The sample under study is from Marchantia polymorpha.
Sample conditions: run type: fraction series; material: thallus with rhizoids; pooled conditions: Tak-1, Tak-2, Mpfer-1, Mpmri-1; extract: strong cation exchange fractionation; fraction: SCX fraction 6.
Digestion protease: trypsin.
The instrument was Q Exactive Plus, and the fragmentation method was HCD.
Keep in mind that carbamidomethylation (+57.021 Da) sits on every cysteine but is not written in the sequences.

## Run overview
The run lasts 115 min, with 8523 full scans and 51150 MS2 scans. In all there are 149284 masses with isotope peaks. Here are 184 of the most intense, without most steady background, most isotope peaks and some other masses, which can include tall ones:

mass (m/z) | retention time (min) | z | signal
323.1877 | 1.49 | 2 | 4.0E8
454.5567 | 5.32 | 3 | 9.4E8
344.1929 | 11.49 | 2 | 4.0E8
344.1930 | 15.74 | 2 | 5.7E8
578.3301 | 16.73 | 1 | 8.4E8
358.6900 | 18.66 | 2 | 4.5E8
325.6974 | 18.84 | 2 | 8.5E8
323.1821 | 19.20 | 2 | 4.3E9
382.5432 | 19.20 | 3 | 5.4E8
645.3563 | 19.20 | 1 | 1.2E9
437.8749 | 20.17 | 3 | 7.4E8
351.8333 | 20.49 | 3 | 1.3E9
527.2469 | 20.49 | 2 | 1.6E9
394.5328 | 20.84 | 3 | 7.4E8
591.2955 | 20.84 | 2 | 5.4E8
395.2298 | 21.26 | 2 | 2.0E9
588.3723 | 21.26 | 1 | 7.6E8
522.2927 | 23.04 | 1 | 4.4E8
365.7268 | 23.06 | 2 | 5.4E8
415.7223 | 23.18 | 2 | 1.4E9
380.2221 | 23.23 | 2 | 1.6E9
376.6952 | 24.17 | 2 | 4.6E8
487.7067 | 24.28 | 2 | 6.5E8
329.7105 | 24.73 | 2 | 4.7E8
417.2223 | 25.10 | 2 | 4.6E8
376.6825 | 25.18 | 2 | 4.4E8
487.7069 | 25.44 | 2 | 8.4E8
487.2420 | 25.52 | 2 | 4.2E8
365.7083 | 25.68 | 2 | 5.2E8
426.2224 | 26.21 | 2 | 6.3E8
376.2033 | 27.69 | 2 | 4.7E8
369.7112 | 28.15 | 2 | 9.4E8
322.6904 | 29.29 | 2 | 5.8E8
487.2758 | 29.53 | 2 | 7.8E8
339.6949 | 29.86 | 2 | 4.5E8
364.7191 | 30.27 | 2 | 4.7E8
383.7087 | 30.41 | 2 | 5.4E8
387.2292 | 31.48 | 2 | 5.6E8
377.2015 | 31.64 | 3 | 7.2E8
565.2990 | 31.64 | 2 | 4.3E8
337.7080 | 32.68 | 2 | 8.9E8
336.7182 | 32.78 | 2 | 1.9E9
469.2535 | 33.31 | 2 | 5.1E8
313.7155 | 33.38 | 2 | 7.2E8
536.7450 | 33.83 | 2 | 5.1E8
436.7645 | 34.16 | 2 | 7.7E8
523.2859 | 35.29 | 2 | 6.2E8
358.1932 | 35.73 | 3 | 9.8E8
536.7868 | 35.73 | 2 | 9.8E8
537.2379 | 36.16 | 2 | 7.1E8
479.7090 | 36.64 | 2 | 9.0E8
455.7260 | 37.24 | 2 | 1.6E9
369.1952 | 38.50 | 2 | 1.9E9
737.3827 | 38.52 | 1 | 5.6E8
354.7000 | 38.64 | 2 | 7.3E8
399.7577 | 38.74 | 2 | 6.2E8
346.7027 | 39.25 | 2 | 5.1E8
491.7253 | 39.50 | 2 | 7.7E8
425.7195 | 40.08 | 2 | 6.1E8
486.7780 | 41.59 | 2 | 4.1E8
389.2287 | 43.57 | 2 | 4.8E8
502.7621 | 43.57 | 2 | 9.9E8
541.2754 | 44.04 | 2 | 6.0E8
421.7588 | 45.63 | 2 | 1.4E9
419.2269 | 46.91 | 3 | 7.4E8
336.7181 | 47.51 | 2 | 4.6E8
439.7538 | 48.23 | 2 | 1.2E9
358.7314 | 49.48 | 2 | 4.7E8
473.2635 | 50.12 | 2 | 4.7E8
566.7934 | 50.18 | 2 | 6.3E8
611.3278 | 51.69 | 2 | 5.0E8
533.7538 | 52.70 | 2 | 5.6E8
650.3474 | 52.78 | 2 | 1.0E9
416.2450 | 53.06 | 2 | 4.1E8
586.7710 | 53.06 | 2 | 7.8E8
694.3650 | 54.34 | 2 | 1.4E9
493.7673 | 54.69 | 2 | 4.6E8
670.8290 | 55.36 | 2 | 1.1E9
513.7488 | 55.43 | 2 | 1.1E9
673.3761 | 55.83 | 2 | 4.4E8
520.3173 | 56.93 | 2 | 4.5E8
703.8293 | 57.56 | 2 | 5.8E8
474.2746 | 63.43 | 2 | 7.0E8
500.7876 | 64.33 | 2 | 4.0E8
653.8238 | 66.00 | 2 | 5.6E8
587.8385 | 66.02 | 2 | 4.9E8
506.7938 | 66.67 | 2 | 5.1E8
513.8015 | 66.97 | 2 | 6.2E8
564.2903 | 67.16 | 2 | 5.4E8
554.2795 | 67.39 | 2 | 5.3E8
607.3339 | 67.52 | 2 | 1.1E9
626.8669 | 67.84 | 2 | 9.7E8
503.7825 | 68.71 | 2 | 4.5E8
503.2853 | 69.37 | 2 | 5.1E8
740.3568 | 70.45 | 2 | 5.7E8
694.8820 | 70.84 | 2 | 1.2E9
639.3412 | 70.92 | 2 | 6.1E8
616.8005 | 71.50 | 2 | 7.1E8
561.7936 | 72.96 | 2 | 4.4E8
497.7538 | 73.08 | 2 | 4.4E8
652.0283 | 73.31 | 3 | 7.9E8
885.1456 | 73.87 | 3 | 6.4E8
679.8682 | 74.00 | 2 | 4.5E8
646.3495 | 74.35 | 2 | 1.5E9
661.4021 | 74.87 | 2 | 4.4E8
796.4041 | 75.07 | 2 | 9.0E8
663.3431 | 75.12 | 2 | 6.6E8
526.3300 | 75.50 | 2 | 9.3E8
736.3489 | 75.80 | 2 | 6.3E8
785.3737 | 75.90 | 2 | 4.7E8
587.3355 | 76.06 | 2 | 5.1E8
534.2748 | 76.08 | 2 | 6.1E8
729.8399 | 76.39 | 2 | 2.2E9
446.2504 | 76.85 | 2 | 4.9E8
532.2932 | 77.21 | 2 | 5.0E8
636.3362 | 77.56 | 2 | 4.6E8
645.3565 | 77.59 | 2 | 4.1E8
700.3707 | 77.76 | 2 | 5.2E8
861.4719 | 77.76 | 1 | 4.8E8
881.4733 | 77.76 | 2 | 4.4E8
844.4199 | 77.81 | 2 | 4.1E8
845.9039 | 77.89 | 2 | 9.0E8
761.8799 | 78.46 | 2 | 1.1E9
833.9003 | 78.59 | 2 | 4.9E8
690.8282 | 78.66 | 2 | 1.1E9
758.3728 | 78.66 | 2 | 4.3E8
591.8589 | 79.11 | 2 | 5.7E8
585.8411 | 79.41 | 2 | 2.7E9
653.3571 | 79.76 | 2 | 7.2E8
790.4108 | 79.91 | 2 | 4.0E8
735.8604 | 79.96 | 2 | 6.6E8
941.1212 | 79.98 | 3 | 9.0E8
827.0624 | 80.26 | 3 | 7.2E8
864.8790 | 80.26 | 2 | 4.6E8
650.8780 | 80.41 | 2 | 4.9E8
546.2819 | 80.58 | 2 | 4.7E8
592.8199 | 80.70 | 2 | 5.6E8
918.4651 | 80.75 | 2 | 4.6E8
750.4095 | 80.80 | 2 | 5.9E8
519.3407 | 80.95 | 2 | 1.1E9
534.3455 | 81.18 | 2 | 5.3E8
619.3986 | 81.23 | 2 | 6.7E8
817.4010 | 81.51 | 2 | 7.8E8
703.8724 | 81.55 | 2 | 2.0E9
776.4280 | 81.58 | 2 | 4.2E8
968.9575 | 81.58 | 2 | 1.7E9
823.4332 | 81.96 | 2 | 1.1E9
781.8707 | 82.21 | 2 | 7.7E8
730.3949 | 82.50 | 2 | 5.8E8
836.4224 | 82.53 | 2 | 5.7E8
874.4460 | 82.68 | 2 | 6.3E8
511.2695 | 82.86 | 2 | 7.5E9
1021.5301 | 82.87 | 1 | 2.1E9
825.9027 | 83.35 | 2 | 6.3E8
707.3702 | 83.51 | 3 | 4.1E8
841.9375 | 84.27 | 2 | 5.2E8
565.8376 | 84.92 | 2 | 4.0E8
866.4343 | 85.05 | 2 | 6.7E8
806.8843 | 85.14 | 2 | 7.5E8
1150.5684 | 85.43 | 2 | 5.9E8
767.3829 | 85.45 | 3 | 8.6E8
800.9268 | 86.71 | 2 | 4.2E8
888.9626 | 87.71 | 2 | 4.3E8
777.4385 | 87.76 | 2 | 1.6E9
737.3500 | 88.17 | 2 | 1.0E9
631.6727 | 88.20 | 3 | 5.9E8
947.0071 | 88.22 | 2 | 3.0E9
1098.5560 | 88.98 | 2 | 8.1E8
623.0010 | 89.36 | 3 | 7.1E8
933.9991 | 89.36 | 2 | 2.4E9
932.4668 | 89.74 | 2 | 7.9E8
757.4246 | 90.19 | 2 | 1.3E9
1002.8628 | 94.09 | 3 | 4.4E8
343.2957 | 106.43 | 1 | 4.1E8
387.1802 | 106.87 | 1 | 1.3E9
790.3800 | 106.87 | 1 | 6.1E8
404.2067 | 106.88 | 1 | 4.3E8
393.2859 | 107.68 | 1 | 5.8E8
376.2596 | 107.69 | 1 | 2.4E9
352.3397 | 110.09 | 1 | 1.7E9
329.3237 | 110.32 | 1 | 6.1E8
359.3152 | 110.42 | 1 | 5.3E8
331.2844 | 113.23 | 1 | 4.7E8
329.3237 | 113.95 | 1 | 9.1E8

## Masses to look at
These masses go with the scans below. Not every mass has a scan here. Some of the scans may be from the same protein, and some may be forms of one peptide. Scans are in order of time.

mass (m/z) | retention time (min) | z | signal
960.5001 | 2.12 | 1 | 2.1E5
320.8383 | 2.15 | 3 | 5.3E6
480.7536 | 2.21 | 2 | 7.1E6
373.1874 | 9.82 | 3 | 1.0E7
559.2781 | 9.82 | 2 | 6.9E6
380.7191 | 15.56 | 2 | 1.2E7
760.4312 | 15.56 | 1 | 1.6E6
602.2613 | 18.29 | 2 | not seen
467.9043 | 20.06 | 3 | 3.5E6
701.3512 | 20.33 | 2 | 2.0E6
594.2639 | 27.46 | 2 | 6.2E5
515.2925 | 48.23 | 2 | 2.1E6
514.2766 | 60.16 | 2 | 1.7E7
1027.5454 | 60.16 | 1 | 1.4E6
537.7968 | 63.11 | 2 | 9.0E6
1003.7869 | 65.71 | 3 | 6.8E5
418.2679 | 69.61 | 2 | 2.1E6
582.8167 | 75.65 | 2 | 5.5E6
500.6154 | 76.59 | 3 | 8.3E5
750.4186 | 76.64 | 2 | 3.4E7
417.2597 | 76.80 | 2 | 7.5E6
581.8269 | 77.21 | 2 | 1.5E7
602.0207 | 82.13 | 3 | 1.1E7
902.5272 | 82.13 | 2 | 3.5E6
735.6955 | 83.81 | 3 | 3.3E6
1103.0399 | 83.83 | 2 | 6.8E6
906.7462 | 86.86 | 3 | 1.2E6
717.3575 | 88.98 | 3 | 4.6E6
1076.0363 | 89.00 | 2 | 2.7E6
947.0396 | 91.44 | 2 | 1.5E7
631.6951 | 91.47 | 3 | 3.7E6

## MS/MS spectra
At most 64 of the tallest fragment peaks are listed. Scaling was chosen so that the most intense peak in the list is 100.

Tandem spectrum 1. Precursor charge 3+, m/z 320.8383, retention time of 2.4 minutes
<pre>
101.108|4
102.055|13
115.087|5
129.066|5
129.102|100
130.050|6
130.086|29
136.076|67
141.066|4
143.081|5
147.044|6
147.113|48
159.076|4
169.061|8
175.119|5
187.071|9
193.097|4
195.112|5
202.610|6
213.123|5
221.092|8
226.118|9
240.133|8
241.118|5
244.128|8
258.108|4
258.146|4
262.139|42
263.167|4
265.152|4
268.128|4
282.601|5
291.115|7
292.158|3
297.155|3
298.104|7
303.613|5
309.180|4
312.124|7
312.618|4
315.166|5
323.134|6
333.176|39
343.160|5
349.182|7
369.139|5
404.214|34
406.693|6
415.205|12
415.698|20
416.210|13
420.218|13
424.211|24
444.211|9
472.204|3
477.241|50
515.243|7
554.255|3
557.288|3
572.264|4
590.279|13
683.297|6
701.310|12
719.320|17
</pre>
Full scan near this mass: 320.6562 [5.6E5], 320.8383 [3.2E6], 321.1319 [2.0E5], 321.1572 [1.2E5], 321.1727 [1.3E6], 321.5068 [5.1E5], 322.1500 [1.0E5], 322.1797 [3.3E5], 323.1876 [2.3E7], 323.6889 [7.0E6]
Explained peaks: 101.108 = K immonium | 102.055 = E immonium | 115.087 = internal AA-CO | 129.102 = y1-H2O | 130.086 = y1-NH3 | 143.081 = internal AA | 147.113 = y1 | 159.076 = internal EG-CO | 169.061 = internal EG-H2O | 187.071 = internal EG | 202.610 = y4++ | 240.133 = internal KE-H2O | 244.128 = y2-H2O | 258.108 = internal GEA | 258.146 = internal KE | 262.139 = y2 | 315.166 = precursor-NH3+++ | 333.176 = y3 | 404.214 = y4 | 415.205 = y8-H2O++ | 415.698 = y8-NH3++ | 424.211 = y8++ | 444.211 = internal KEGE | 515.243 = y5-H2O | 557.288 = b5 | 572.264 = y6-H2O | 590.279 = y6 | 701.310 = y7-H2O | 719.320 = y7
Interpretation: LKEGEAADK (confidence 99%)
Protein: W2 domain-containing protein (MARPO_0040s0085, A0A2R6X2S3)

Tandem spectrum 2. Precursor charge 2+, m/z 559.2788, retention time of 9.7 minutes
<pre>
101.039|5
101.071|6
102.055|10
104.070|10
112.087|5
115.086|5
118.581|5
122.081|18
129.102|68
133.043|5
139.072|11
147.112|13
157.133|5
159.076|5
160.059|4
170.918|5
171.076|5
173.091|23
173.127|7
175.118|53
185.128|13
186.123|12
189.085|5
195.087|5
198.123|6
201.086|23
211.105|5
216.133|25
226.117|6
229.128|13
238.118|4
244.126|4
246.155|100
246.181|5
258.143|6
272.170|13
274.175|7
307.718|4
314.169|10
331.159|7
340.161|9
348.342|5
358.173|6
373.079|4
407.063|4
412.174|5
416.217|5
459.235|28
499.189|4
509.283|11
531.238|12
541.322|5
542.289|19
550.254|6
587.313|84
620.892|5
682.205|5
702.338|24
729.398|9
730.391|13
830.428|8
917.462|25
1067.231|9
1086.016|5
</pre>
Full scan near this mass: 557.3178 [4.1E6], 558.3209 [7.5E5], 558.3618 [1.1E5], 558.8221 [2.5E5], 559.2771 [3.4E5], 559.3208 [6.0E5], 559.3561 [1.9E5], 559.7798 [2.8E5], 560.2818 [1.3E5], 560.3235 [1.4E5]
Explained peaks: 102.055 = E immonium | 112.087 = R-NH3 immonium | 173.091 = a2 | 175.118 = y1 | 201.086 = b2 | 331.159 = internal SKD | 416.217 = b4 | 459.235 = y8++ | 531.238 = b5 | 587.313 = y5 | 702.338 = y6 | 830.428 = y7 | 917.462 = y8
Interpretation: AESKDPVSER (confidence 99%)
Protein: ABC transporter domain-containing protein (AXG93_4201s1400, A0A176WB83)

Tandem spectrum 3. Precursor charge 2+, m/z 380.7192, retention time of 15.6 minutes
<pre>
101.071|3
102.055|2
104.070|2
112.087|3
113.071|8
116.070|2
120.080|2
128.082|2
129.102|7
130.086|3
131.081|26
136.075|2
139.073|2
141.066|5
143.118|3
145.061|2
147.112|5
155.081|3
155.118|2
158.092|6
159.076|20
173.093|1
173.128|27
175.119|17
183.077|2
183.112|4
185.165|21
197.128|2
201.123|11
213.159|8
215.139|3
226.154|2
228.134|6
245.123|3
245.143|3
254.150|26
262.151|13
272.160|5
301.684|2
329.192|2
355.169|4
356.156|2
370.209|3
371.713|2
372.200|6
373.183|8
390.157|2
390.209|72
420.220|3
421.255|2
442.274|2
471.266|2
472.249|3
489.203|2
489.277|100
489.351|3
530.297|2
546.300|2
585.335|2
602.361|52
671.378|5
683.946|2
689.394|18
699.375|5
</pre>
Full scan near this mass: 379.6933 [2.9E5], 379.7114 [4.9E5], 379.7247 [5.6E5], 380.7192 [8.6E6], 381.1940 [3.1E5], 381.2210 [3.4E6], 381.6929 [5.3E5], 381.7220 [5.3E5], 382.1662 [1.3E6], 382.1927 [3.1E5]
Explained peaks: 101.071 = Q immonium | 112.087 = R-NH3 immonium | 131.081 = a2 | 141.066 = b2-H2O | 158.092 = y1-NH3 | 159.076 = b2 | 173.128 = internal SL-CO | 175.119 = y1 | 183.112 = internal SL-H2O | 185.165 = internal LV-CO | 201.123 = internal SL | 213.159 = internal LV | 228.134 = internal VQ | 245.123 = y2-NH3 | 245.143 = y4++ | 254.150 = b3-H2O | 262.151 = y2 | 272.160 = b3 | 301.684 = y5++ | 371.713 = precursor-H2O++ | 372.200 = y3-H2O | 373.183 = y3-NH3 | 390.209 = y3 | 471.266 = y4-H2O | 472.249 = y4-NH3 | 489.277 = y4 | 585.335 = y5-NH3 | 602.361 = y5 | 671.378 = y6-H2O | 689.394 = y6
Interpretation: ASLVQSR (confidence 99%)
Protein: ABC transporter domain-containing protein (AXG93_4201s1400, A0A176WB83)

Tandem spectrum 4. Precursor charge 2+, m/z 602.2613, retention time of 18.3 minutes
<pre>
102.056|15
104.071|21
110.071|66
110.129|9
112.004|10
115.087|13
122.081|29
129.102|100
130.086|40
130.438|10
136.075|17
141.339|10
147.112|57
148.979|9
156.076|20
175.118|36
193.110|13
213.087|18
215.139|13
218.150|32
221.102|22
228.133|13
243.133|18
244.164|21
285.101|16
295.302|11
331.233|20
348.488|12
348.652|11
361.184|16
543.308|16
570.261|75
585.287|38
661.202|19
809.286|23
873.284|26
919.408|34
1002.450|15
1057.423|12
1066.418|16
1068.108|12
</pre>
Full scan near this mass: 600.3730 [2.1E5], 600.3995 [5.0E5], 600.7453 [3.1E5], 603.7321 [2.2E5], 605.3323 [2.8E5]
Explained peaks: 110.071 = H immonium | 129.102 = y1-H2O | 130.086 = y1-NH3 | 147.112 = y1 | 218.150 = y2 | 221.102 = b2-CH4SO | 285.101 = b2 | 331.233 = y3 | 543.308 = y5 | 570.261 = precursor-CH4SO++ | 661.202 = b5 | 809.286 = b7-CH4SO | 873.284 = b7 | 919.408 = y8 | 1002.450 = y9-CH4SO | 1057.423 = b9
Interpretation: HM(ox)DTCPDLAK (confidence 99%)
Protein: cyclin-dependent kinase (MARPO_0031s0083, A0A2R6X7P1)

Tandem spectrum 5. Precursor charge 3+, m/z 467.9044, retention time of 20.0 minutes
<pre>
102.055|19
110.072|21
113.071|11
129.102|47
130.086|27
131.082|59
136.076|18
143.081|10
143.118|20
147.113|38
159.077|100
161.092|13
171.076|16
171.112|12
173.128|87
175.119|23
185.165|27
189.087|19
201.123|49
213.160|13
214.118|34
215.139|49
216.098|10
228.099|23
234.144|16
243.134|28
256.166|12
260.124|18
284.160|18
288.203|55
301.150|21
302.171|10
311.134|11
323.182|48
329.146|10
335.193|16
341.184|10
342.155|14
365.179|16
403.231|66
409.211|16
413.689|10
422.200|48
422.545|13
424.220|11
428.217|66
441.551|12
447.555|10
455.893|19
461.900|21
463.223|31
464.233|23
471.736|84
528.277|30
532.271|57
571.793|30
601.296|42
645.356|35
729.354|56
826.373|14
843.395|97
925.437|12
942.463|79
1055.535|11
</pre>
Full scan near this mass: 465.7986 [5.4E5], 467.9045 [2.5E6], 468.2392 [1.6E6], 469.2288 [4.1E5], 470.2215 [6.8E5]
Explained peaks: 102.055 = E immonium | 110.072 = H immonium | 129.102 = y1-H2O | 130.086 = y1-NH3 | 131.082 = a2 | 147.113 = y1 | 159.077 = b2 | 161.092 = internal TS-CO | 171.076 = internal TS-H2O | 173.128 = internal SI-CO | 185.165 = internal IV-CO | 189.087 = internal TS | 201.123 = internal SI | 213.160 = internal IV | 214.118 = internal VN | 234.144 = y2 | 260.124 = b3 | 284.160 = internal TSI-H2O | 301.150 = y5++ | 302.171 = internal TSI | 329.146 = b4-H2O | 335.193 = y3 | 365.179 = y7++ | 413.689 = y8-NH3++ | 422.200 = y8++ | 461.900 = precursor-H2O+++ | 463.223 = y9-NH3++ | 464.233 = y4 | 471.736 = y9++ | 528.277 = y10++ | 571.793 = y11++ | 601.296 = y5 | 729.354 = y7 | 826.373 = y8-NH3 | 843.395 = y8 | 925.437 = y9-NH3 | 942.463 = y9
Interpretation: TGTSIVNGAHETSK (confidence 99%)
Protein: W2 domain-containing protein (MARPO_0040s0085, A0A2R6X2S3)

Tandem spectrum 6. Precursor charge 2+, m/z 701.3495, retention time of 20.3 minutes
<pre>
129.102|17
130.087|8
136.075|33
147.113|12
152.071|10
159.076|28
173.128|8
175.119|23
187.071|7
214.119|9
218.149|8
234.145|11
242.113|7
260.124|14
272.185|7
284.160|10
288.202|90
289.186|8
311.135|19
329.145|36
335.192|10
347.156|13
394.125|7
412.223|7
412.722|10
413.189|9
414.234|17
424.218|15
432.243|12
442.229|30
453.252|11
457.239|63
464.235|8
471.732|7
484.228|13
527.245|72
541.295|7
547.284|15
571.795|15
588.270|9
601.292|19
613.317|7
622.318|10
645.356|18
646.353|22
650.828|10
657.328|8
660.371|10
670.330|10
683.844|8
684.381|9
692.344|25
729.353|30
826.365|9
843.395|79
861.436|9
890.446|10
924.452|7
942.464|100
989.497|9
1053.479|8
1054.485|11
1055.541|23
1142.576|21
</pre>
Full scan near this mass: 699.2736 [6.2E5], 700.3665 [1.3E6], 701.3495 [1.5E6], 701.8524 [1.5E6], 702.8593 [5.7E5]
The same neutral mass as scan 5, at another charge and at about the same time. Shared peaks include that scan's y3, y4, y5, y7, y8, y9, y9++ and y11++.
Explained peaks: 129.102 = y1-H2O | 130.087 = y1-NH3 | 147.113 = y1 | 159.076 = b2 | 214.119 = internal VN | 234.145 = y2 | 242.113 = b3-H2O | 260.124 = b3 | 329.145 = b4-H2O | 335.192 = y3 | 347.156 = b4 | 414.234 = internal SIVN | 442.229 = b5-H2O | 464.235 = y4 | 471.732 = y9++ | 541.295 = b6-H2O | 571.795 = y11++ | 601.292 = y5 | 613.317 = y12-H2O++ | 622.318 = y12++ | 650.828 = y13++ | 692.344 = precursor-H2O++ | 729.353 = y7 | 826.365 = y8-NH3 | 843.395 = y8 | 924.452 = y9-H2O | 942.464 = y9 | 1055.541 = y10 | 1142.576 = y11
Interpretation: TGTSIVNGAHETSK (confidence 99%)
Protein: W2 domain-containing protein (MARPO_0040s0085, A0A2R6X2S3)

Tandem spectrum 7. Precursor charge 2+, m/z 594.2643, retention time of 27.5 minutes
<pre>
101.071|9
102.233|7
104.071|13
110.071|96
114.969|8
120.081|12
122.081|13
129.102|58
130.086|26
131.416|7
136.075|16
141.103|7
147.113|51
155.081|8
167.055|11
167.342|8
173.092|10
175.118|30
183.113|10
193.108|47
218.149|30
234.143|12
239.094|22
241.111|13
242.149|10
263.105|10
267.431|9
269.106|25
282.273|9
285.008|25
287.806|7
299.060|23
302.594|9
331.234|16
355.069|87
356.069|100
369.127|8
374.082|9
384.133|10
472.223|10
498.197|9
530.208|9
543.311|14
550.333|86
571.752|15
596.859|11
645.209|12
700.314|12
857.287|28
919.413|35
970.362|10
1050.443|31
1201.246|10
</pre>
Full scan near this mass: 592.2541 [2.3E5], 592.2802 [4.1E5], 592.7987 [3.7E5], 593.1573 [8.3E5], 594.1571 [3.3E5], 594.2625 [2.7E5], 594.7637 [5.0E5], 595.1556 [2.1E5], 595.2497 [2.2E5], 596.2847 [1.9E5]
Against scan 4, the neutral mass is about 15.99 Da lighter. The peaks in common include scan 4's y1, y2, y3, y5 and y8. Moved by the same mass: scan 4's b2 to 269.106, b5 to 645.209, b7 to 857.287.
Explained peaks: 110.071 = H immonium | 129.102 = y1-H2O | 130.086 = y1-NH3 | 147.113 = y1 | 218.149 = y2 | 241.111 = a2 | 269.106 = b2 | 331.234 = y3 | 384.133 = b3 | 543.311 = y5 | 645.209 = b5 | 857.287 = b7 | 919.413 = y8 | 970.362 = b8 | 1050.443 = y9
Interpretation: HMDTCPDLAK (confidence 99%)
Protein: cyclin-dependent kinase (MARPO_0031s0083, A0A2R6X7P1)

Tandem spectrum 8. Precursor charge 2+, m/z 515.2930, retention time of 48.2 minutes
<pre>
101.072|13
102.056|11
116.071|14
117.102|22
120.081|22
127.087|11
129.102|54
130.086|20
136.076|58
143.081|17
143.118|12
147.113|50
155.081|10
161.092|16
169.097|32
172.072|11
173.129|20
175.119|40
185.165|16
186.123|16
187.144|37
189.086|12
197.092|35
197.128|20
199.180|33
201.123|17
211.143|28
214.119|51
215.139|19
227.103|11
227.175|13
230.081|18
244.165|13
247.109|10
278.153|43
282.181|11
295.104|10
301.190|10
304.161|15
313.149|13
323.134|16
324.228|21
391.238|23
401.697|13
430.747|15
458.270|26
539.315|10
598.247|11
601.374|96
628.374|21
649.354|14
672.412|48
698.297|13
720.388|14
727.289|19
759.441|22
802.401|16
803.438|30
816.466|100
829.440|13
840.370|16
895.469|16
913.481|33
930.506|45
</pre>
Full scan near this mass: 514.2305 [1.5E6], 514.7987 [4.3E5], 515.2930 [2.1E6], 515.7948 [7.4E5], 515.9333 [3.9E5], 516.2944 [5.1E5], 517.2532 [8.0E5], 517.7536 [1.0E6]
Explained peaks: 129.102 = y1-H2O | 130.086 = y1-NH3 | 147.113 = y1 | 186.123 = a2 | 197.092 = b2-NH3 | 214.119 = b2 | 278.153 = y2 | 282.181 = internal APL | 301.190 = y5++ | 313.149 = internal GSAP | 324.228 = internal PLI | 391.238 = y3 | 601.374 = y5 | 672.412 = y6 | 759.441 = y7 | 816.466 = y8 | 913.481 = y9-NH3 | 930.506 = y9
Interpretation: VNGSAPLIMK (confidence 99%)
Protein: ABC transporter domain-containing protein (AXG93_4201s1400, A0A176WB83)

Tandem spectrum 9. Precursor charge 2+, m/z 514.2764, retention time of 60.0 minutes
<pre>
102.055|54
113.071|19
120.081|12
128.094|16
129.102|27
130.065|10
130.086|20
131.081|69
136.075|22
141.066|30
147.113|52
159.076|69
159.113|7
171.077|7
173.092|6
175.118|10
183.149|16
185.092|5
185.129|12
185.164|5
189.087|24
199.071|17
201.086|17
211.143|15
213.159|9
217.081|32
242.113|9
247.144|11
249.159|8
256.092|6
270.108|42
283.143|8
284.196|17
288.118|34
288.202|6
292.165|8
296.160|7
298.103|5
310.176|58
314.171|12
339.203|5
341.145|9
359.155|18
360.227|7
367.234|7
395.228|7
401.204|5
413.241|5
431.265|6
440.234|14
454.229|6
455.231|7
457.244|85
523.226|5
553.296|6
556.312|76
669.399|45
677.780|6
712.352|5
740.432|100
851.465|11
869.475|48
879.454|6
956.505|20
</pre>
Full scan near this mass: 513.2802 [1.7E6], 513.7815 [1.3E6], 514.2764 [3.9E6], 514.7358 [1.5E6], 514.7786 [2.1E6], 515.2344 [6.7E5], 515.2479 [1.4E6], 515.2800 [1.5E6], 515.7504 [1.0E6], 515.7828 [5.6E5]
Explained peaks: 102.055 = E immonium | 120.081 = F immonium | 129.102 = y1-H2O | 130.086 = y1-NH3 | 131.081 = a2 | 136.075 = Y immonium | 141.066 = b2-H2O | 147.113 = y1 | 159.076 = b2 | 173.092 = internal EA-CO | 185.129 = internal AI | 185.164 = internal IV-CO | 189.087 = internal SE-CO | 199.071 = internal SE-H2O | 201.086 = internal EA | 213.159 = internal IV | 217.081 = internal SE | 247.144 = internal VF | 270.108 = b3-H2O | 284.196 = internal AIV | 288.118 = b3 | 292.165 = y2-H2O | 296.160 = internal EAI-H2O | 310.176 = y2 | 314.171 = internal EAI | 341.145 = b4-H2O | 359.155 = b4 | 360.227 = internal IVF | 401.204 = internal SEAI | 413.241 = internal EAIV | 431.265 = internal AIVF | 454.229 = b5-H2O | 457.244 = y3 | 553.296 = b6-H2O | 556.312 = y4 | 669.399 = y5 | 740.432 = y6 | 851.465 = y7-H2O | 869.475 = y7 | 956.505 = y8
Interpretation: ASEAIVFYK (confidence 99%)
Protein: VOC domain-containing protein (AXG93_3040s1390, A0A176W188)

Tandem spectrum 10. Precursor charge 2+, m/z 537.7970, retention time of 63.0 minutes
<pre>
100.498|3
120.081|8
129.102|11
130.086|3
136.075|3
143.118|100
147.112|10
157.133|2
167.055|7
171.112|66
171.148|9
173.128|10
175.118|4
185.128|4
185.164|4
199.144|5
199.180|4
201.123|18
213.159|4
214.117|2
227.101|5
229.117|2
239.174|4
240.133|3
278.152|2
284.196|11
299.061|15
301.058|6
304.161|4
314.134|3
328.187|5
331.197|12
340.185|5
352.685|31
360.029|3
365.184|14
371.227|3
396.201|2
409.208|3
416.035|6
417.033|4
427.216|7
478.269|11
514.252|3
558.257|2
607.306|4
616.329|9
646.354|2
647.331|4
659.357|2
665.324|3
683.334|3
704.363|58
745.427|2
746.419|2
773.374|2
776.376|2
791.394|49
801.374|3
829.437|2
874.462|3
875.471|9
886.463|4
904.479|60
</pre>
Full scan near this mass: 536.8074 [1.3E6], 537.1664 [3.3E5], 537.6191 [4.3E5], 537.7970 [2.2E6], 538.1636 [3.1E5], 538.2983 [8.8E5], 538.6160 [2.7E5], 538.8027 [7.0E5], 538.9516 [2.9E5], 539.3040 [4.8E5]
Explained peaks: 129.102 = y1-H2O | 130.086 = y1-NH3 | 143.118 = a2 | 147.112 = y1 | 171.112 = b2 | 173.128 = internal LS-CO | 185.164 = internal VL-CO | 201.123 = internal LS | 213.159 = internal VL | 227.101 = internal PE | 278.152 = y2 | 284.196 = b3 | 304.161 = y5++ | 314.134 = internal SPE | 340.185 = internal PEI | 352.685 = y6++ | 365.184 = y3 | 371.227 = b4 | 396.201 = y7++ | 427.216 = internal LSPE | 478.269 = y4 | 558.257 = internal PEISM | 607.306 = y5 | 704.363 = y6 | 791.394 = y7 | 886.463 = y8-H2O | 904.479 = y8
Interpretation: AVLSPEISMK (confidence 99%)
Protein: Homoserine kinase (Mp_6g06640, A0AAF6BP83)

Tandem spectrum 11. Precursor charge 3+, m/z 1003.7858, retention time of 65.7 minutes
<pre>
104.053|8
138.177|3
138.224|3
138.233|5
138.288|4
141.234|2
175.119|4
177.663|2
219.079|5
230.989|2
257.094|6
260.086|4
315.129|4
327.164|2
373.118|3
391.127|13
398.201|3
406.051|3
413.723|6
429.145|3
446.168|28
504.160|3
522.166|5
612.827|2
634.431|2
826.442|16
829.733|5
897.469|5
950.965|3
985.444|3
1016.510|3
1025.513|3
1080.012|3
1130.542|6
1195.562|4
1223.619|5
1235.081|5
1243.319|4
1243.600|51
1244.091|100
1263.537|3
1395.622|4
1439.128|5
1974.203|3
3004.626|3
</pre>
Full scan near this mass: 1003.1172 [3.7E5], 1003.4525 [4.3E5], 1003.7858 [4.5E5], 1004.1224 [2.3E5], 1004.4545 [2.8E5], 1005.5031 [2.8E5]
Explained peaks: 104.053 = M immonium | 175.119 = y1 | 219.079 = b2 | 260.086 = internal SDG | 327.164 = internal PTQ | 373.118 = b4-H2O | 391.127 = b4 | 398.201 = internal PTQA | 413.723 = y7++ | 504.160 = b5-H2O | 522.166 = b5 | 826.442 = y7 | 897.469 = y8 | 950.965 = y16++ | 1080.012 = y18++ | 1130.542 = y19++ | 1223.619 = y11 | 1235.081 = y21-NH3++ | 1243.600 = y21++
Interpretation: MSDGMPETEEYRTQEPTQAPPQISER at M+2 (confidence 90%)
Protein: ABC transporter domain-containing protein (AXG93_4201s1400, A0A176WB83)

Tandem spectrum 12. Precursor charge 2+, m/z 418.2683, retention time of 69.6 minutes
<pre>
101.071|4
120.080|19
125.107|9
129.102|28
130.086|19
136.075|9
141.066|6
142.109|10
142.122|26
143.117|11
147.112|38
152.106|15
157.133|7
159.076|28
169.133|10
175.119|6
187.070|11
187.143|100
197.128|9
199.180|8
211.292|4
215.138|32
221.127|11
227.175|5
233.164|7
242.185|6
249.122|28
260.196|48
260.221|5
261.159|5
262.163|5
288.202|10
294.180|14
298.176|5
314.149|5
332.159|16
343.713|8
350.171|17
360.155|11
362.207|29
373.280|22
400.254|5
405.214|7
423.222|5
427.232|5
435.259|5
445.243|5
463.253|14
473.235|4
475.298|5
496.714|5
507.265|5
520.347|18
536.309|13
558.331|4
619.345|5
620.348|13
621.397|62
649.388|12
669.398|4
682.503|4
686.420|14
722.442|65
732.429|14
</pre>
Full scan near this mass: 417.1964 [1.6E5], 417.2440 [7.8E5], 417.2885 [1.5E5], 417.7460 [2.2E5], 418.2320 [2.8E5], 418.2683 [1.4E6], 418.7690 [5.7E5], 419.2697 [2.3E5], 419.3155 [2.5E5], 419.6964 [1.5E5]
Explained peaks: 120.080 = F immonium | 129.102 = y1-H2O | 130.086 = y1-NH3 | 147.112 = y1 | 187.143 = a2 | 197.128 = b2-H2O | 199.180 = internal IL-CO | 215.138 = b2 | 221.127 = internal TF-CO | 227.175 = internal IL | 233.164 = internal FI-CO | 242.185 = y2-H2O | 249.122 = internal TF | 260.196 = y2 | 261.159 = internal FI | 298.176 = b3-H2O | 332.159 = internal TTF-H2O | 350.171 = internal TTF | 362.207 = internal TFI | 373.280 = y3 | 435.259 = a4 | 445.243 = b4-H2O | 463.253 = b4 | 520.347 = y4 | 558.331 = b5-H2O | 621.397 = y5 | 722.442 = y6
Interpretation: LTTFILK (confidence 99%)
Protein: W2 domain-containing protein (MARPO_0040s0085, A0A2R6X2S3)

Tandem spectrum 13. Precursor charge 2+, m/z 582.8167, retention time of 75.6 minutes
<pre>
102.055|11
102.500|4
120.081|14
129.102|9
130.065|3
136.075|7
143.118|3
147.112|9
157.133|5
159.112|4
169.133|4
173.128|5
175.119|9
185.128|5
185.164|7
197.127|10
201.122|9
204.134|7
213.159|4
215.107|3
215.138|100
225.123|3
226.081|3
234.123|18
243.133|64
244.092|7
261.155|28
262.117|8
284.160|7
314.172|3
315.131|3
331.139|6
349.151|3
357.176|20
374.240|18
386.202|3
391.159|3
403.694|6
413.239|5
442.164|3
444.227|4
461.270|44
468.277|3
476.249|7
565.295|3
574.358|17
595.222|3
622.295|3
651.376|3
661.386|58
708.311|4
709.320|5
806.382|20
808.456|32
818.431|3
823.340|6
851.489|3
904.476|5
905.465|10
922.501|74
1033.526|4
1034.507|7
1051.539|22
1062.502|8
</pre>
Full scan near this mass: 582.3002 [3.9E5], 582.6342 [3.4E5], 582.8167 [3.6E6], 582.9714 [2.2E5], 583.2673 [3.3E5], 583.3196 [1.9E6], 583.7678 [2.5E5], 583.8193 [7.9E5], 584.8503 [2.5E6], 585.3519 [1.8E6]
Explained peaks: 102.055 = E immonium | 120.081 = F immonium | 129.102 = y1-H2O | 147.112 = y1 | 173.128 = internal SI-CO | 201.122 = internal SI | 204.134 = y2 | 215.138 = a2 | 225.123 = b2-H2O | 226.081 = internal EN-H2O | 234.123 = internal NF-CO | 243.133 = b2 | 244.092 = internal EN | 261.155 = y3 | 262.117 = internal NF | 331.139 = internal NFS-H2O | 349.151 = internal NFS | 357.176 = b3 | 374.240 = y4 | 391.159 = internal ENF | 461.270 = y5 | 574.358 = y6 | 661.386 = y7 | 808.456 = y8 | 904.476 = b8 | 905.465 = y9-NH3 | 922.501 = y9 | 1033.526 = y10-H2O | 1034.507 = y10-NH3 | 1051.539 = y10
Interpretation: LENFSISLGGK (confidence 99%)
Protein: ABC transporter domain-containing protein (AXG93_4201s1400, A0A176WB83)

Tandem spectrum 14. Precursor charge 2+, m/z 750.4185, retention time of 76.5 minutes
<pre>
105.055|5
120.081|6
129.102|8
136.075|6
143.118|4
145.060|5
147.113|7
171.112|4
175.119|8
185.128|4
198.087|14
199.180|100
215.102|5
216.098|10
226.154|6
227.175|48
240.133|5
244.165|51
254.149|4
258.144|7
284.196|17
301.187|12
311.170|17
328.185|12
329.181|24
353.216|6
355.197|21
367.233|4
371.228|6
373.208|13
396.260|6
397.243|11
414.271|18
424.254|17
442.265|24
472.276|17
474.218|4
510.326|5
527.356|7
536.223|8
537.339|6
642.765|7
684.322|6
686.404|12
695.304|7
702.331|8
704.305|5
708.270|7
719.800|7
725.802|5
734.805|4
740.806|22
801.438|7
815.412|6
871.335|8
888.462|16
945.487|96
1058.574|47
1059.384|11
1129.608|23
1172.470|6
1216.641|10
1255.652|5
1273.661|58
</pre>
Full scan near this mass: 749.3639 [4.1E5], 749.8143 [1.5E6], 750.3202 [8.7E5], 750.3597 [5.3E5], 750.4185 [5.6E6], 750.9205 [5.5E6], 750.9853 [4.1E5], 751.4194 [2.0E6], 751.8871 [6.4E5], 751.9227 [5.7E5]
Explained peaks: 129.102 = y1-H2O | 143.118 = internal LG-CO | 145.060 = internal GS | 147.113 = y1 | 171.112 = internal LG | 185.128 = internal AL | 198.087 = internal GSA-H2O | 199.180 = a2 | 216.098 = internal GSA | 226.154 = y2-H2O | 227.175 = b2 | 240.133 = internal LGS-H2O | 244.165 = y2 | 258.144 = internal LGS | 284.196 = b3 | 329.181 = internal LGSA | 353.216 = b4-H2O | 355.197 = y3-H2O | 371.228 = b4 | 373.208 = y3 | 414.271 = a5 | 424.254 = b5-H2O | 442.265 = b5 | 472.276 = y4 | 537.339 = b6-H2O | 686.404 = y6 | 801.438 = y7 | 888.462 = y8 | 945.487 = y9 | 1058.574 = y10 | 1129.608 = y11 | 1216.641 = y12 | 1255.652 = y13-H2O | 1273.661 = y13
Interpretation: LLGSALGSDTIVEPK (confidence 99%)
Protein: Homoserine kinase (Mp_6g06640, A0AAF6BP83)

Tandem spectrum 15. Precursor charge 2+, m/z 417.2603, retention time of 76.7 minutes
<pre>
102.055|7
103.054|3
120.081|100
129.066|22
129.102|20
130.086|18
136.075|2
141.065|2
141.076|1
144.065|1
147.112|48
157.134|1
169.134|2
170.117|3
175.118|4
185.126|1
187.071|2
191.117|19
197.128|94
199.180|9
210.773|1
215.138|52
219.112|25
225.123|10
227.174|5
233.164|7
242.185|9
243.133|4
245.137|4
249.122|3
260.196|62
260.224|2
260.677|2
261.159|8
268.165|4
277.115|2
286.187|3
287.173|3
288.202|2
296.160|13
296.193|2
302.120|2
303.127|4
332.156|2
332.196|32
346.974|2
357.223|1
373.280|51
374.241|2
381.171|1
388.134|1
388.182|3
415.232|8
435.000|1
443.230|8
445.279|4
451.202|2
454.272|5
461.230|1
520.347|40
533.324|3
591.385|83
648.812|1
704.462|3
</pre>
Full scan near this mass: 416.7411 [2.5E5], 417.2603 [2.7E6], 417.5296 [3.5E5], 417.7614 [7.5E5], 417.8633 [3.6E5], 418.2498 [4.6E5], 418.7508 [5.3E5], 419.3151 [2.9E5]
Explained peaks: 102.055 = a1 | 120.081 = F immonium | 129.102 = y1-H2O | 130.086 = y1-NH3 | 147.112 = y1 | 157.134 = internal IA-CO | 185.126 = internal IA | 191.117 = internal AF-CO | 199.180 = internal IL-CO | 215.138 = a2 | 219.112 = internal AF | 225.123 = b2-H2O | 227.174 = internal IL | 233.164 = internal FI-CO | 242.185 = y2-H2O | 243.133 = b2 | 260.196 = y2 | 260.677 = y4++ | 261.159 = internal FI | 296.160 = b3-H2O | 296.193 = y5++ | 332.196 = internal IAF | 373.280 = y3 | 374.241 = internal FIL | 443.230 = b4-H2O | 445.279 = internal IAFI | 520.347 = y4 | 591.385 = y5 | 704.462 = y6
Interpretation: EIAFILK (confidence 99%)
Protein: W2 domain-containing protein (MARPO_0040s0085, A0A2R6X2S3)

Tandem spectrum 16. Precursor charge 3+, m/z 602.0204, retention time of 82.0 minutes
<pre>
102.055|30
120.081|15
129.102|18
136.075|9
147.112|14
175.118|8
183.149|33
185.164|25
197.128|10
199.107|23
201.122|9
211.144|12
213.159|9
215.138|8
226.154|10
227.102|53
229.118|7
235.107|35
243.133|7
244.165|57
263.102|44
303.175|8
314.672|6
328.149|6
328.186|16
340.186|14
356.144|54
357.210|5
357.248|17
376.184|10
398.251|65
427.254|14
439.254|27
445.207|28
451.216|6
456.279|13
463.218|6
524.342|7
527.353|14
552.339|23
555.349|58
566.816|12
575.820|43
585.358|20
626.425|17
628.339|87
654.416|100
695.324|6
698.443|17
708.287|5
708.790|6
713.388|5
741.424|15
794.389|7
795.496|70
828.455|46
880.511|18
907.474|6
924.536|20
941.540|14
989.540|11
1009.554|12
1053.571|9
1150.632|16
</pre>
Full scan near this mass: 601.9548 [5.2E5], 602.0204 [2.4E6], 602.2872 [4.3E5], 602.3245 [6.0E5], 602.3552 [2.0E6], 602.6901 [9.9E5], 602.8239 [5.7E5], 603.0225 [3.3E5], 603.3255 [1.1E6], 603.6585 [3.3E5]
Explained peaks: 102.055 = E immonium | 129.102 = y1-H2O | 147.112 = y1 | 185.164 = internal VL-CO | 197.128 = internal VP | 199.107 = internal PE-CO | 201.122 = internal VE-CO | 211.144 = b2-NH3 | 213.159 = internal VL | 215.138 = internal LE-CO | 226.154 = y2-H2O | 227.102 = internal PE | 229.118 = internal VE | 243.133 = internal LE | 244.165 = y2 | 328.186 = internal VEV | 340.186 = b3-NH3 | 356.144 = internal PEE | 357.210 = b3 | 357.248 = y3 | 398.251 = y7++ | 427.254 = internal VEVV | 439.254 = b4-NH3 | 456.279 = b4 | 527.353 = a5 | 552.339 = internal PLEVL | 555.349 = b5 | 566.816 = y10-H2O++ | 575.820 = y10++ | 585.358 = y5 | 626.425 = a6 | 654.416 = b6 | 695.324 = internal PEEPLE | 698.443 = y6 | 795.496 = y7 | 880.511 = b8 | 924.536 = y8 | 1009.554 = b9 | 1053.571 = y9 | 1150.632 = y10
Interpretation: KVEVVVPEEPLEVLPK (confidence 99%)
Protein: W2 domain-containing protein (MARPO_0040s0085, A0A2R6X2S3)

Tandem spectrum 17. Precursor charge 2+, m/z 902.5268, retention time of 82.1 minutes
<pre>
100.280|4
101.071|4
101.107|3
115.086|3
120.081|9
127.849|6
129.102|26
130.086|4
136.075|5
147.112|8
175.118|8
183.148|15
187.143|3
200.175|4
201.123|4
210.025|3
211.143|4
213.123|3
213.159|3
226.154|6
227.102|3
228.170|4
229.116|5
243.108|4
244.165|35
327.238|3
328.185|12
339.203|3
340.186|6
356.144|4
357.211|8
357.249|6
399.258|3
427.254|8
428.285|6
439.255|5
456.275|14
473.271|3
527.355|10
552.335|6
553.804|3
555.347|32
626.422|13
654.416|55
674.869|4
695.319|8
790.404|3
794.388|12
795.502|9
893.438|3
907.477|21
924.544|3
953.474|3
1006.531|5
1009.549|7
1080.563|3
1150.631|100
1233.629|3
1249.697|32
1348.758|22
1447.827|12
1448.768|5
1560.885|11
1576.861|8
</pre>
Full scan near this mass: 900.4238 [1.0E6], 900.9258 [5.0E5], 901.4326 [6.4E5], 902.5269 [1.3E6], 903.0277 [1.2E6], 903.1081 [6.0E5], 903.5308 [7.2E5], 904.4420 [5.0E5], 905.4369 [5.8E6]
Same neutral mass as scan 16, at another charge and at about the same time. The peaks in common include that scan's b6, b9, y1, y2, y3, y7, y8 and y10.
Explained peaks: 101.107 = a1 | 129.102 = y1-H2O | 130.086 = y1-NH3 | 147.112 = y1 | 200.175 = a2 | 201.123 = internal VE-CO | 211.143 = b2-NH3 | 213.159 = internal VL | 226.154 = y2-H2O | 227.102 = internal PE | 228.170 = b2 | 229.116 = internal VE | 244.165 = y2 | 328.185 = internal VEV | 339.203 = b3-H2O | 340.186 = b3-NH3 | 356.144 = internal PEE | 357.211 = b3 | 357.249 = y3 | 427.254 = internal VEVV | 428.285 = a4 | 439.255 = b4-NH3 | 456.275 = b4 | 527.355 = a5 | 552.335 = internal PLEVL | 553.804 = b10++ | 555.347 = b5 | 626.422 = a6 | 654.416 = b6 | 674.869 = b12++ | 695.319 = internal PEEPLE | 795.502 = y7 | 924.544 = y8 | 1009.549 = b9 | 1150.631 = y10 | 1249.697 = y11 | 1560.885 = b14 | 1576.861 = y14
Interpretation: KVEVVVPEEPLEVLPK (confidence 99%)
Protein: W2 domain-containing protein (MARPO_0040s0085, A0A2R6X2S3)

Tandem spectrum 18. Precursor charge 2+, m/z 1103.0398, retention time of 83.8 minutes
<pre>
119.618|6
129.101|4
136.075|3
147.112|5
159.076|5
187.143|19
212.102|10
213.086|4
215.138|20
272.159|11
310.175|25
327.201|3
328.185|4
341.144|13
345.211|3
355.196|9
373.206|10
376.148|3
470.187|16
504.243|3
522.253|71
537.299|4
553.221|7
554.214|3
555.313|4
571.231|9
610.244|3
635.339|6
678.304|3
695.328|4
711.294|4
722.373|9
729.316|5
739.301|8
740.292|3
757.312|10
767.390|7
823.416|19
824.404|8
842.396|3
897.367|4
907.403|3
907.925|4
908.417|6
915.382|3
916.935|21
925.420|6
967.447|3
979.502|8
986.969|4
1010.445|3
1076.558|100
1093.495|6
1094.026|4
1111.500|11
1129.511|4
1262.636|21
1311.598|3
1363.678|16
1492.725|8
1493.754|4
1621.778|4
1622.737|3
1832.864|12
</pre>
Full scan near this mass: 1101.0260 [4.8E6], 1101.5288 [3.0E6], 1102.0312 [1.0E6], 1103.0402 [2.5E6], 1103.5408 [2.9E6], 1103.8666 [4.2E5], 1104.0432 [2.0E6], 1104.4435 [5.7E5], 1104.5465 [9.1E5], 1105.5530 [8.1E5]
Explained peaks: 129.101 = y1-H2O | 136.075 = Y immonium | 147.112 = y1 | 159.076 = internal GT | 187.143 = a2 | 212.102 = internal PN | 213.086 = internal PD | 215.138 = b2 | 272.159 = b3 | 310.175 = y2 | 341.144 = internal PNE | 345.211 = a4 | 355.196 = b4-H2O | 373.206 = b4 | 376.148 = internal PDY | 470.187 = internal PNEE | 504.243 = y4-H2O | 522.253 = y4 | 555.313 = internal PGVTSL | 571.231 = internal PNEET | 635.339 = y5 | 695.328 = b7-H2O | 722.373 = y6 | 757.312 = internal PNEETW | 823.416 = y7 | 907.925 = y16-H2O++ | 908.417 = y16-NH3++ | 916.935 = y16++ | 925.420 = b9-H2O | 979.502 = y9 | 986.969 = y18-H2O++ | 1076.558 = y10 | 1094.026 = precursor-H2O++ | 1111.500 = b10-H2O | 1129.511 = b10 | 1262.636 = y11 | 1363.678 = y12 | 1492.725 = y13 | 1621.778 = y14 | 1832.864 = y16
Interpretation: TLGTPNEETWPGVTSLPDYK (confidence 99%)
Protein: cyclin-dependent kinase (MARPO_0031s0083, A0A2R6X7P1)

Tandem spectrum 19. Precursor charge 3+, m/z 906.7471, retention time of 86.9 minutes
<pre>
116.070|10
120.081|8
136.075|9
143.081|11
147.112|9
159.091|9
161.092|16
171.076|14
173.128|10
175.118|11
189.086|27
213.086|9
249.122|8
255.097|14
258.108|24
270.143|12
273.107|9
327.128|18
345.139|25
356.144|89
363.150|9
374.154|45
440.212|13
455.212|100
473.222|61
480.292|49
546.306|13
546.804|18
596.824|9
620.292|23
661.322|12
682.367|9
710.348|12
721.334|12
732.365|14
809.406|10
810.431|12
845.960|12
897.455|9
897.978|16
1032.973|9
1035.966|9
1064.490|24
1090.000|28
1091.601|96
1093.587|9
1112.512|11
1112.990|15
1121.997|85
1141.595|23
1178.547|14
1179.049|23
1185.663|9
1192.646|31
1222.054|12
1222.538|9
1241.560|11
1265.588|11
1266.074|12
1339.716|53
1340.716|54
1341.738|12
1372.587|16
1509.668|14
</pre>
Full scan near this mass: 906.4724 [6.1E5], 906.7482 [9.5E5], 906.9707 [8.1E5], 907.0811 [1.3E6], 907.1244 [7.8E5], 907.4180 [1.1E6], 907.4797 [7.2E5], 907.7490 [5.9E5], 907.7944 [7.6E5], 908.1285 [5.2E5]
Explained peaks: 120.081 = F immonium | 161.092 = a2 | 171.076 = b2-H2O | 175.118 = y1 | 189.086 = b2 | 258.108 = b3-H2O | 345.139 = b4-H2O | 363.150 = b4 | 710.348 = y6 | 809.406 = y7 | 1035.966 = y18++ | 1064.490 = y19++ | 1090.000 = y20-CH4SO++ | 1112.512 = y10 | 1112.990 = y20-H2O++ | 1121.997 = y20++ | 1178.547 = y21++ | 1179.049 = y21++ isotope | 1222.054 = y22++ | 1241.560 = y11 | 1265.588 = y23++ | 1372.587 = y12 | 1509.668 = y13
Interpretation: STSSLN(deam)GTSM(ox)ILHMETSDVETAFSR (confidence 95%)
Protein: VOC domain-containing protein (AXG93_3040s1390, A0A176W188)

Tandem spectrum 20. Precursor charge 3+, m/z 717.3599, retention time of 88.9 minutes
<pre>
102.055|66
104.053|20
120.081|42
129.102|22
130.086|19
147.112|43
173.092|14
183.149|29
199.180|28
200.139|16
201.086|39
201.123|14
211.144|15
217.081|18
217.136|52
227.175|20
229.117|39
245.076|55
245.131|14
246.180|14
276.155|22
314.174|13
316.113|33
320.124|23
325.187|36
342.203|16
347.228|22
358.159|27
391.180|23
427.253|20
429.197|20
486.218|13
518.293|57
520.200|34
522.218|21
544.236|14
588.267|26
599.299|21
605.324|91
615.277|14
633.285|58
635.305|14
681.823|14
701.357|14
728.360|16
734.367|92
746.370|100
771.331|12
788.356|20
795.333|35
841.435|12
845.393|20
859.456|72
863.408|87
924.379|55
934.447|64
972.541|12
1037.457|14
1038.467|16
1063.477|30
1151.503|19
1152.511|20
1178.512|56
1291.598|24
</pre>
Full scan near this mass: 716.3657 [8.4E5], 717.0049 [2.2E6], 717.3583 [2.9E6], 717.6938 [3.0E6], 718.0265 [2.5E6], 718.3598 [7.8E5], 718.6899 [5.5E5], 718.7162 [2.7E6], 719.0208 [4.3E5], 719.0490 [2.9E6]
Explained peaks: 102.055 = E immonium | 120.081 = F immonium | 129.102 = y1-H2O | 130.086 = y1-NH3 | 147.112 = y1 | 173.092 = internal AE-CO | 199.180 = internal IL-CO | 201.086 = internal AE | 201.123 = internal TV | 217.081 = internal ES | 227.175 = internal IL | 229.117 = internal ID | 245.076 = internal DE | 246.180 = y2 | 316.113 = internal DAE | 320.124 = b3 | 342.203 = internal IID | 347.228 = y3 | 358.159 = internal IDE | 427.253 = internal AEIL | 429.197 = internal DAEI | 518.293 = y5 | 520.200 = b5 | 605.324 = y6 | 615.277 = b6-H2O | 633.285 = b6 | 728.360 = b7-H2O | 734.367 = y7 | 746.370 = b7 | 841.435 = b8-H2O | 845.393 = y8-H2O | 859.456 = b8 | 863.408 = y8 | 934.447 = y9 | 972.541 = b9 | 1063.477 = y10 | 1178.512 = y11 | 1291.598 = y12
Interpretation: FGDAEILIIDEAEESGNTVK (confidence 90%)
Protein: VOC domain-containing protein (AXG93_3040s1390, A0A176W188)

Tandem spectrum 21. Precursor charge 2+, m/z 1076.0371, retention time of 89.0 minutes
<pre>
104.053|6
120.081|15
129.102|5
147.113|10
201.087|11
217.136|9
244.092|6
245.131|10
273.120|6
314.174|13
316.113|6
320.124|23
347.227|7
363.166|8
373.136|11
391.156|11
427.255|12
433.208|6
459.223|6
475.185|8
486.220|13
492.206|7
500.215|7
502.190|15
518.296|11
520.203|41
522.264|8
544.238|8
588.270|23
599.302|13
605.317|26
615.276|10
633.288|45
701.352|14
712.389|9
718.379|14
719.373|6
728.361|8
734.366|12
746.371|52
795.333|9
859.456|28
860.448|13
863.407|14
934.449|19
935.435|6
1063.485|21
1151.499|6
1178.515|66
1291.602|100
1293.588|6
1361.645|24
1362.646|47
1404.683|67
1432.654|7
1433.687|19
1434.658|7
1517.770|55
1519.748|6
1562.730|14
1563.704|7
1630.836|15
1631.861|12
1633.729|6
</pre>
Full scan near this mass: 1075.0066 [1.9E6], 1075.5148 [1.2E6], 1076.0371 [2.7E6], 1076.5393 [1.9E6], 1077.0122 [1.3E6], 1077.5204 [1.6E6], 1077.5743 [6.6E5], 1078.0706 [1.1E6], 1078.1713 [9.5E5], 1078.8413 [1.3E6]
Explained peaks: 120.081 = F immonium | 129.102 = y1-H2O | 147.113 = y1 | 201.087 = internal AE | 244.092 = internal GDA | 273.120 = internal GNT | 316.113 = internal DAE | 320.124 = b3 | 347.227 = y3 | 363.166 = a4 | 373.136 = internal GDAE | 391.156 = b4 | 427.255 = internal AEIL | 492.206 = a5 | 502.190 = b5-H2O | 518.296 = y5 | 520.203 = b5 | 605.317 = y6 | 615.276 = b6-H2O | 633.288 = b6 | 718.379 = a7 | 728.361 = b7-H2O | 734.366 = y7 | 746.371 = b7 | 859.456 = b8 | 863.407 = y8 | 934.449 = y9 | 1063.485 = y10 | 1178.515 = y11 | 1291.602 = y12 | 1404.683 = y13 | 1517.770 = y14 | 1630.836 = y15
Interpretation: FGDAEILIIDEAEESGNTVK at M+1 (confidence 90%)
Protein: VOC domain-containing protein (AXG93_3040s1390, A0A176W188)

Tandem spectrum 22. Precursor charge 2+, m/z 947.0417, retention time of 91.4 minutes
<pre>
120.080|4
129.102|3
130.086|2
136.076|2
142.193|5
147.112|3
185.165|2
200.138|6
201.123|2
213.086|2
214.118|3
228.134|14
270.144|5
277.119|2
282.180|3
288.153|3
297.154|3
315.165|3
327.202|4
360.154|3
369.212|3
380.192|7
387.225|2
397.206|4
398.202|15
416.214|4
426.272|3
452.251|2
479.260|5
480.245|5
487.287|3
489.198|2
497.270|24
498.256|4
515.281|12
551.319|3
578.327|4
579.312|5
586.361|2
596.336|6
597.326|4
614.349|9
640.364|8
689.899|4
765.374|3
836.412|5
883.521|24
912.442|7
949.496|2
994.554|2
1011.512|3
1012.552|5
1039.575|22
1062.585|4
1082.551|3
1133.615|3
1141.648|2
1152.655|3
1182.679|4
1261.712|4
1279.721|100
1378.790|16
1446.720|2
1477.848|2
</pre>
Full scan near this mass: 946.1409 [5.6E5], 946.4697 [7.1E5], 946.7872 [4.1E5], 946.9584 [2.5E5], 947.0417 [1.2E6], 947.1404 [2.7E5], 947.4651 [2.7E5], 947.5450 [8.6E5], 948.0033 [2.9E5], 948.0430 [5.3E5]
Explained peaks: 129.102 = y1-H2O | 130.086 = y1-NH3 | 147.112 = y1 | 200.138 = a2 | 201.123 = y2-NH3 | 228.134 = b2 | 270.144 = internal STV-H2O | 288.153 = internal STV | 297.154 = b3-H2O | 315.165 = b3 | 387.225 = internal STVV | 397.206 = internal PGLE | 398.202 = b4-H2O | 416.214 = b4 | 487.287 = a5 | 497.270 = b5-H2O | 498.256 = b5-NH3 | 515.281 = b5 | 596.336 = b6-H2O | 597.326 = b6-NH3 | 614.349 = b6 | 640.364 = y13++ | 689.899 = y14++ | 883.521 = y9 | 994.554 = y10-H2O | 1182.679 = y12 | 1261.712 = y13-H2O | 1279.721 = y13 | 1378.790 = y14 | 1477.848 = y15
Interpretation: NLSTVVPGLEPGGIDLLAK (confidence 99%)
Protein: cyclin-dependent kinase (MARPO_0031s0083, A0A2R6X7P1)

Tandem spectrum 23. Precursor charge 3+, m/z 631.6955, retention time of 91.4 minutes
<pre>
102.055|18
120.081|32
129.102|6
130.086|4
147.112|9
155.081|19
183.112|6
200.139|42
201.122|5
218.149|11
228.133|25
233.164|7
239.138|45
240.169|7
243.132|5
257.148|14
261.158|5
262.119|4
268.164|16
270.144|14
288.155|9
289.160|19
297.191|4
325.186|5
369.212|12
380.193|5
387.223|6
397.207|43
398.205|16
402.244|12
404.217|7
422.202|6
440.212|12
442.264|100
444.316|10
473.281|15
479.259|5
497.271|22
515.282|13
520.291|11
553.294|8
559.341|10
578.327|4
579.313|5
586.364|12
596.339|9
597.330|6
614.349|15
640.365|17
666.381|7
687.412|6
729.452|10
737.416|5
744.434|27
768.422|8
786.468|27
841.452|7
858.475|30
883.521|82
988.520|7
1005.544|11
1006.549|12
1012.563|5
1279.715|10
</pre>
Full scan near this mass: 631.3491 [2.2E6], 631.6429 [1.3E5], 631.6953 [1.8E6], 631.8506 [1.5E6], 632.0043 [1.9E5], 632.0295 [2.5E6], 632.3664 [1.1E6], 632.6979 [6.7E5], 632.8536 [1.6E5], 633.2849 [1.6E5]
The same neutral mass as scan 22, in a different charge state and at about the same time. Recurring here: scan 22's b2, b5, b6, y1, y9, y13 and y13++.
Explained peaks: 102.055 = E immonium | 129.102 = y1-H2O | 130.086 = y1-NH3 | 147.112 = y1 | 155.081 = internal PG | 200.139 = a2 | 201.122 = y2-NH3 | 218.149 = y2 | 228.133 = b2 | 243.132 = internal LE | 268.164 = internal PGL | 270.144 = internal STV-H2O | 288.155 = internal STV | 325.186 = internal PGGI | 387.223 = internal STVV | 397.207 = internal PGLE | 398.205 = b4-H2O | 440.212 = internal PGGID | 442.264 = y9++ | 444.316 = y4 | 497.271 = b5-H2O | 515.282 = b5 | 553.294 = internal PGGIDL | 559.341 = y5 | 596.339 = b6-H2O | 614.349 = b6 | 640.365 = y13++ | 729.452 = y7 | 768.422 = b8 | 786.468 = y8 | 883.521 = y9 | 1012.563 = y10 | 1279.715 = y13
Interpretation: NLSTVVPGLEPGGIDLLAK (confidence 99%)
Protein: cyclin-dependent kinase (MARPO_0031s0083, A0A2R6X7P1)

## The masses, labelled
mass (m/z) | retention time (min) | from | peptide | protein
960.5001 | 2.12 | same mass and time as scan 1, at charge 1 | LKEGEAADK | W2 domain-containing protein (A0A2R6X2S3)
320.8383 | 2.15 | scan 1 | LKEGEAADK | W2 domain-containing protein (A0A2R6X2S3)
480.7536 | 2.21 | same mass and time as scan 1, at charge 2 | LKEGEAADK | W2 domain-containing protein (A0A2R6X2S3)
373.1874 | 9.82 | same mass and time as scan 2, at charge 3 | AESKDPVSER | ABC transporter domain-containing protein (A0A176WB83)
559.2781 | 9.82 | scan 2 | AESKDPVSER | ABC transporter domain-containing protein (A0A176WB83)
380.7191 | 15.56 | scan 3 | ASLVQSR | ABC transporter domain-containing protein (A0A176WB83)
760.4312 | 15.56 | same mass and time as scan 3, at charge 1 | ASLVQSR | ABC transporter domain-containing protein (A0A176WB83)
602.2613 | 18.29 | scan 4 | HM(ox)DTCPDLAK | cyclin-dependent kinase (A0A2R6X7P1)
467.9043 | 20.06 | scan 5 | TGTSIVNGAHETSK | W2 domain-containing protein (A0A2R6X2S3)
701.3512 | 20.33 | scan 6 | TGTSIVNGAHETSK | W2 domain-containing protein (A0A2R6X2S3)
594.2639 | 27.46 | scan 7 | HMDTCPDLAK | cyclin-dependent kinase (A0A2R6X7P1)
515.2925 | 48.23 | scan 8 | VNGSAPLIMK | ABC transporter domain-containing protein (A0A176WB83)
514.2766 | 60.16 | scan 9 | ASEAIVFYK | VOC domain-containing protein (A0A176W188)
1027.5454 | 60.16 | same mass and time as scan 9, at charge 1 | ASEAIVFYK | VOC domain-containing protein (A0A176W188)
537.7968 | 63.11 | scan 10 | AVLSPEISMK | Homoserine kinase (A0AAF6BP83)
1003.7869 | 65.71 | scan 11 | MSDGMPETEEYRTQEPTQAPPQISER at M+2 | ABC transporter domain-containing protein (A0A176WB83)
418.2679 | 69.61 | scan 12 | LTTFILK | W2 domain-containing protein (A0A2R6X2S3)
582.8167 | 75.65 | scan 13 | LENFSISLGGK | ABC transporter domain-containing protein (A0A176WB83)
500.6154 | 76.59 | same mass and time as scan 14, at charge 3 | LLGSALGSDTIVEPK | Homoserine kinase (A0AAF6BP83)
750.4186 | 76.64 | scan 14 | LLGSALGSDTIVEPK | Homoserine kinase (A0AAF6BP83)
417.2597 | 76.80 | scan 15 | EIAFILK | W2 domain-containing protein (A0A2R6X2S3)
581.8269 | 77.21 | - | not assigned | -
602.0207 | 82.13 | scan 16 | KVEVVVPEEPLEVLPK | W2 domain-containing protein (A0A2R6X2S3)
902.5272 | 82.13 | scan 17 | KVEVVVPEEPLEVLPK | W2 domain-containing protein (A0A2R6X2S3)
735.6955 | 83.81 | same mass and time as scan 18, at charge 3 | TLGTPNEETWPGVTSLPDYK | cyclin-dependent kinase (A0A2R6X7P1)
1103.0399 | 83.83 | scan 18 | TLGTPNEETWPGVTSLPDYK | cyclin-dependent kinase (A0A2R6X7P1)
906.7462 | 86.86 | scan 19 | STSSLN(deam)GTSM(ox)ILHMETSDVETAFSR | VOC domain-containing protein (A0A176W188)
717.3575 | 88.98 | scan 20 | FGDAEILIIDEAEESGNTVK | VOC domain-containing protein (A0A176W188)
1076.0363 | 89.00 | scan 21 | FGDAEILIIDEAEESGNTVK at M+1 | VOC domain-containing protein (A0A176W188)
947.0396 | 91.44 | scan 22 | NLSTVVPGLEPGGIDLLAK | cyclin-dependent kinase (A0A2R6X7P1)
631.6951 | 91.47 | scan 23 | NLSTVVPGLEPGGIDLLAK | cyclin-dependent kinase (A0A2R6X7P1)

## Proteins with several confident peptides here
- Scans 1, 5, 6, 12, 15, 16 and 17: 5 peptides of W2 domain-containing protein (MARPO_0040s0085, A0A2R6X2S3). These scans cover residues 73-86, 138-144, 166-174, 276-291 and 390-396 of its 450 residues.
- Scans 2, 3, 8, 11 and 13: 5 peptides of ABC transporter domain-containing protein (AXG93_4201s1400, A0A176WB83). These scans cover residues 100-125, 180-190, 289-298, 318-327 and 491-497 of its 742 residues.
- Scans 4, 7, 18, 22 and 23: 3 peptides of cyclin-dependent kinase (MARPO_0031s0083, A0A2R6X7P1). These scans cover residues 90-99, 219-238 and 248-266 of its 294 residues.
- Scans 9, 19, 20 and 21: 3 peptides of VOC domain-containing protein (AXG93_3040s1390, A0A176W188). These scans cover residues 58-66 and 98-142 of its 200 residues.
- Scans 10 and 14: 2 peptides of Homoserine kinase (Mp_6g06640, A0AAF6BP83). These scans cover residues 289-298 and 321-335 of its 416 residues.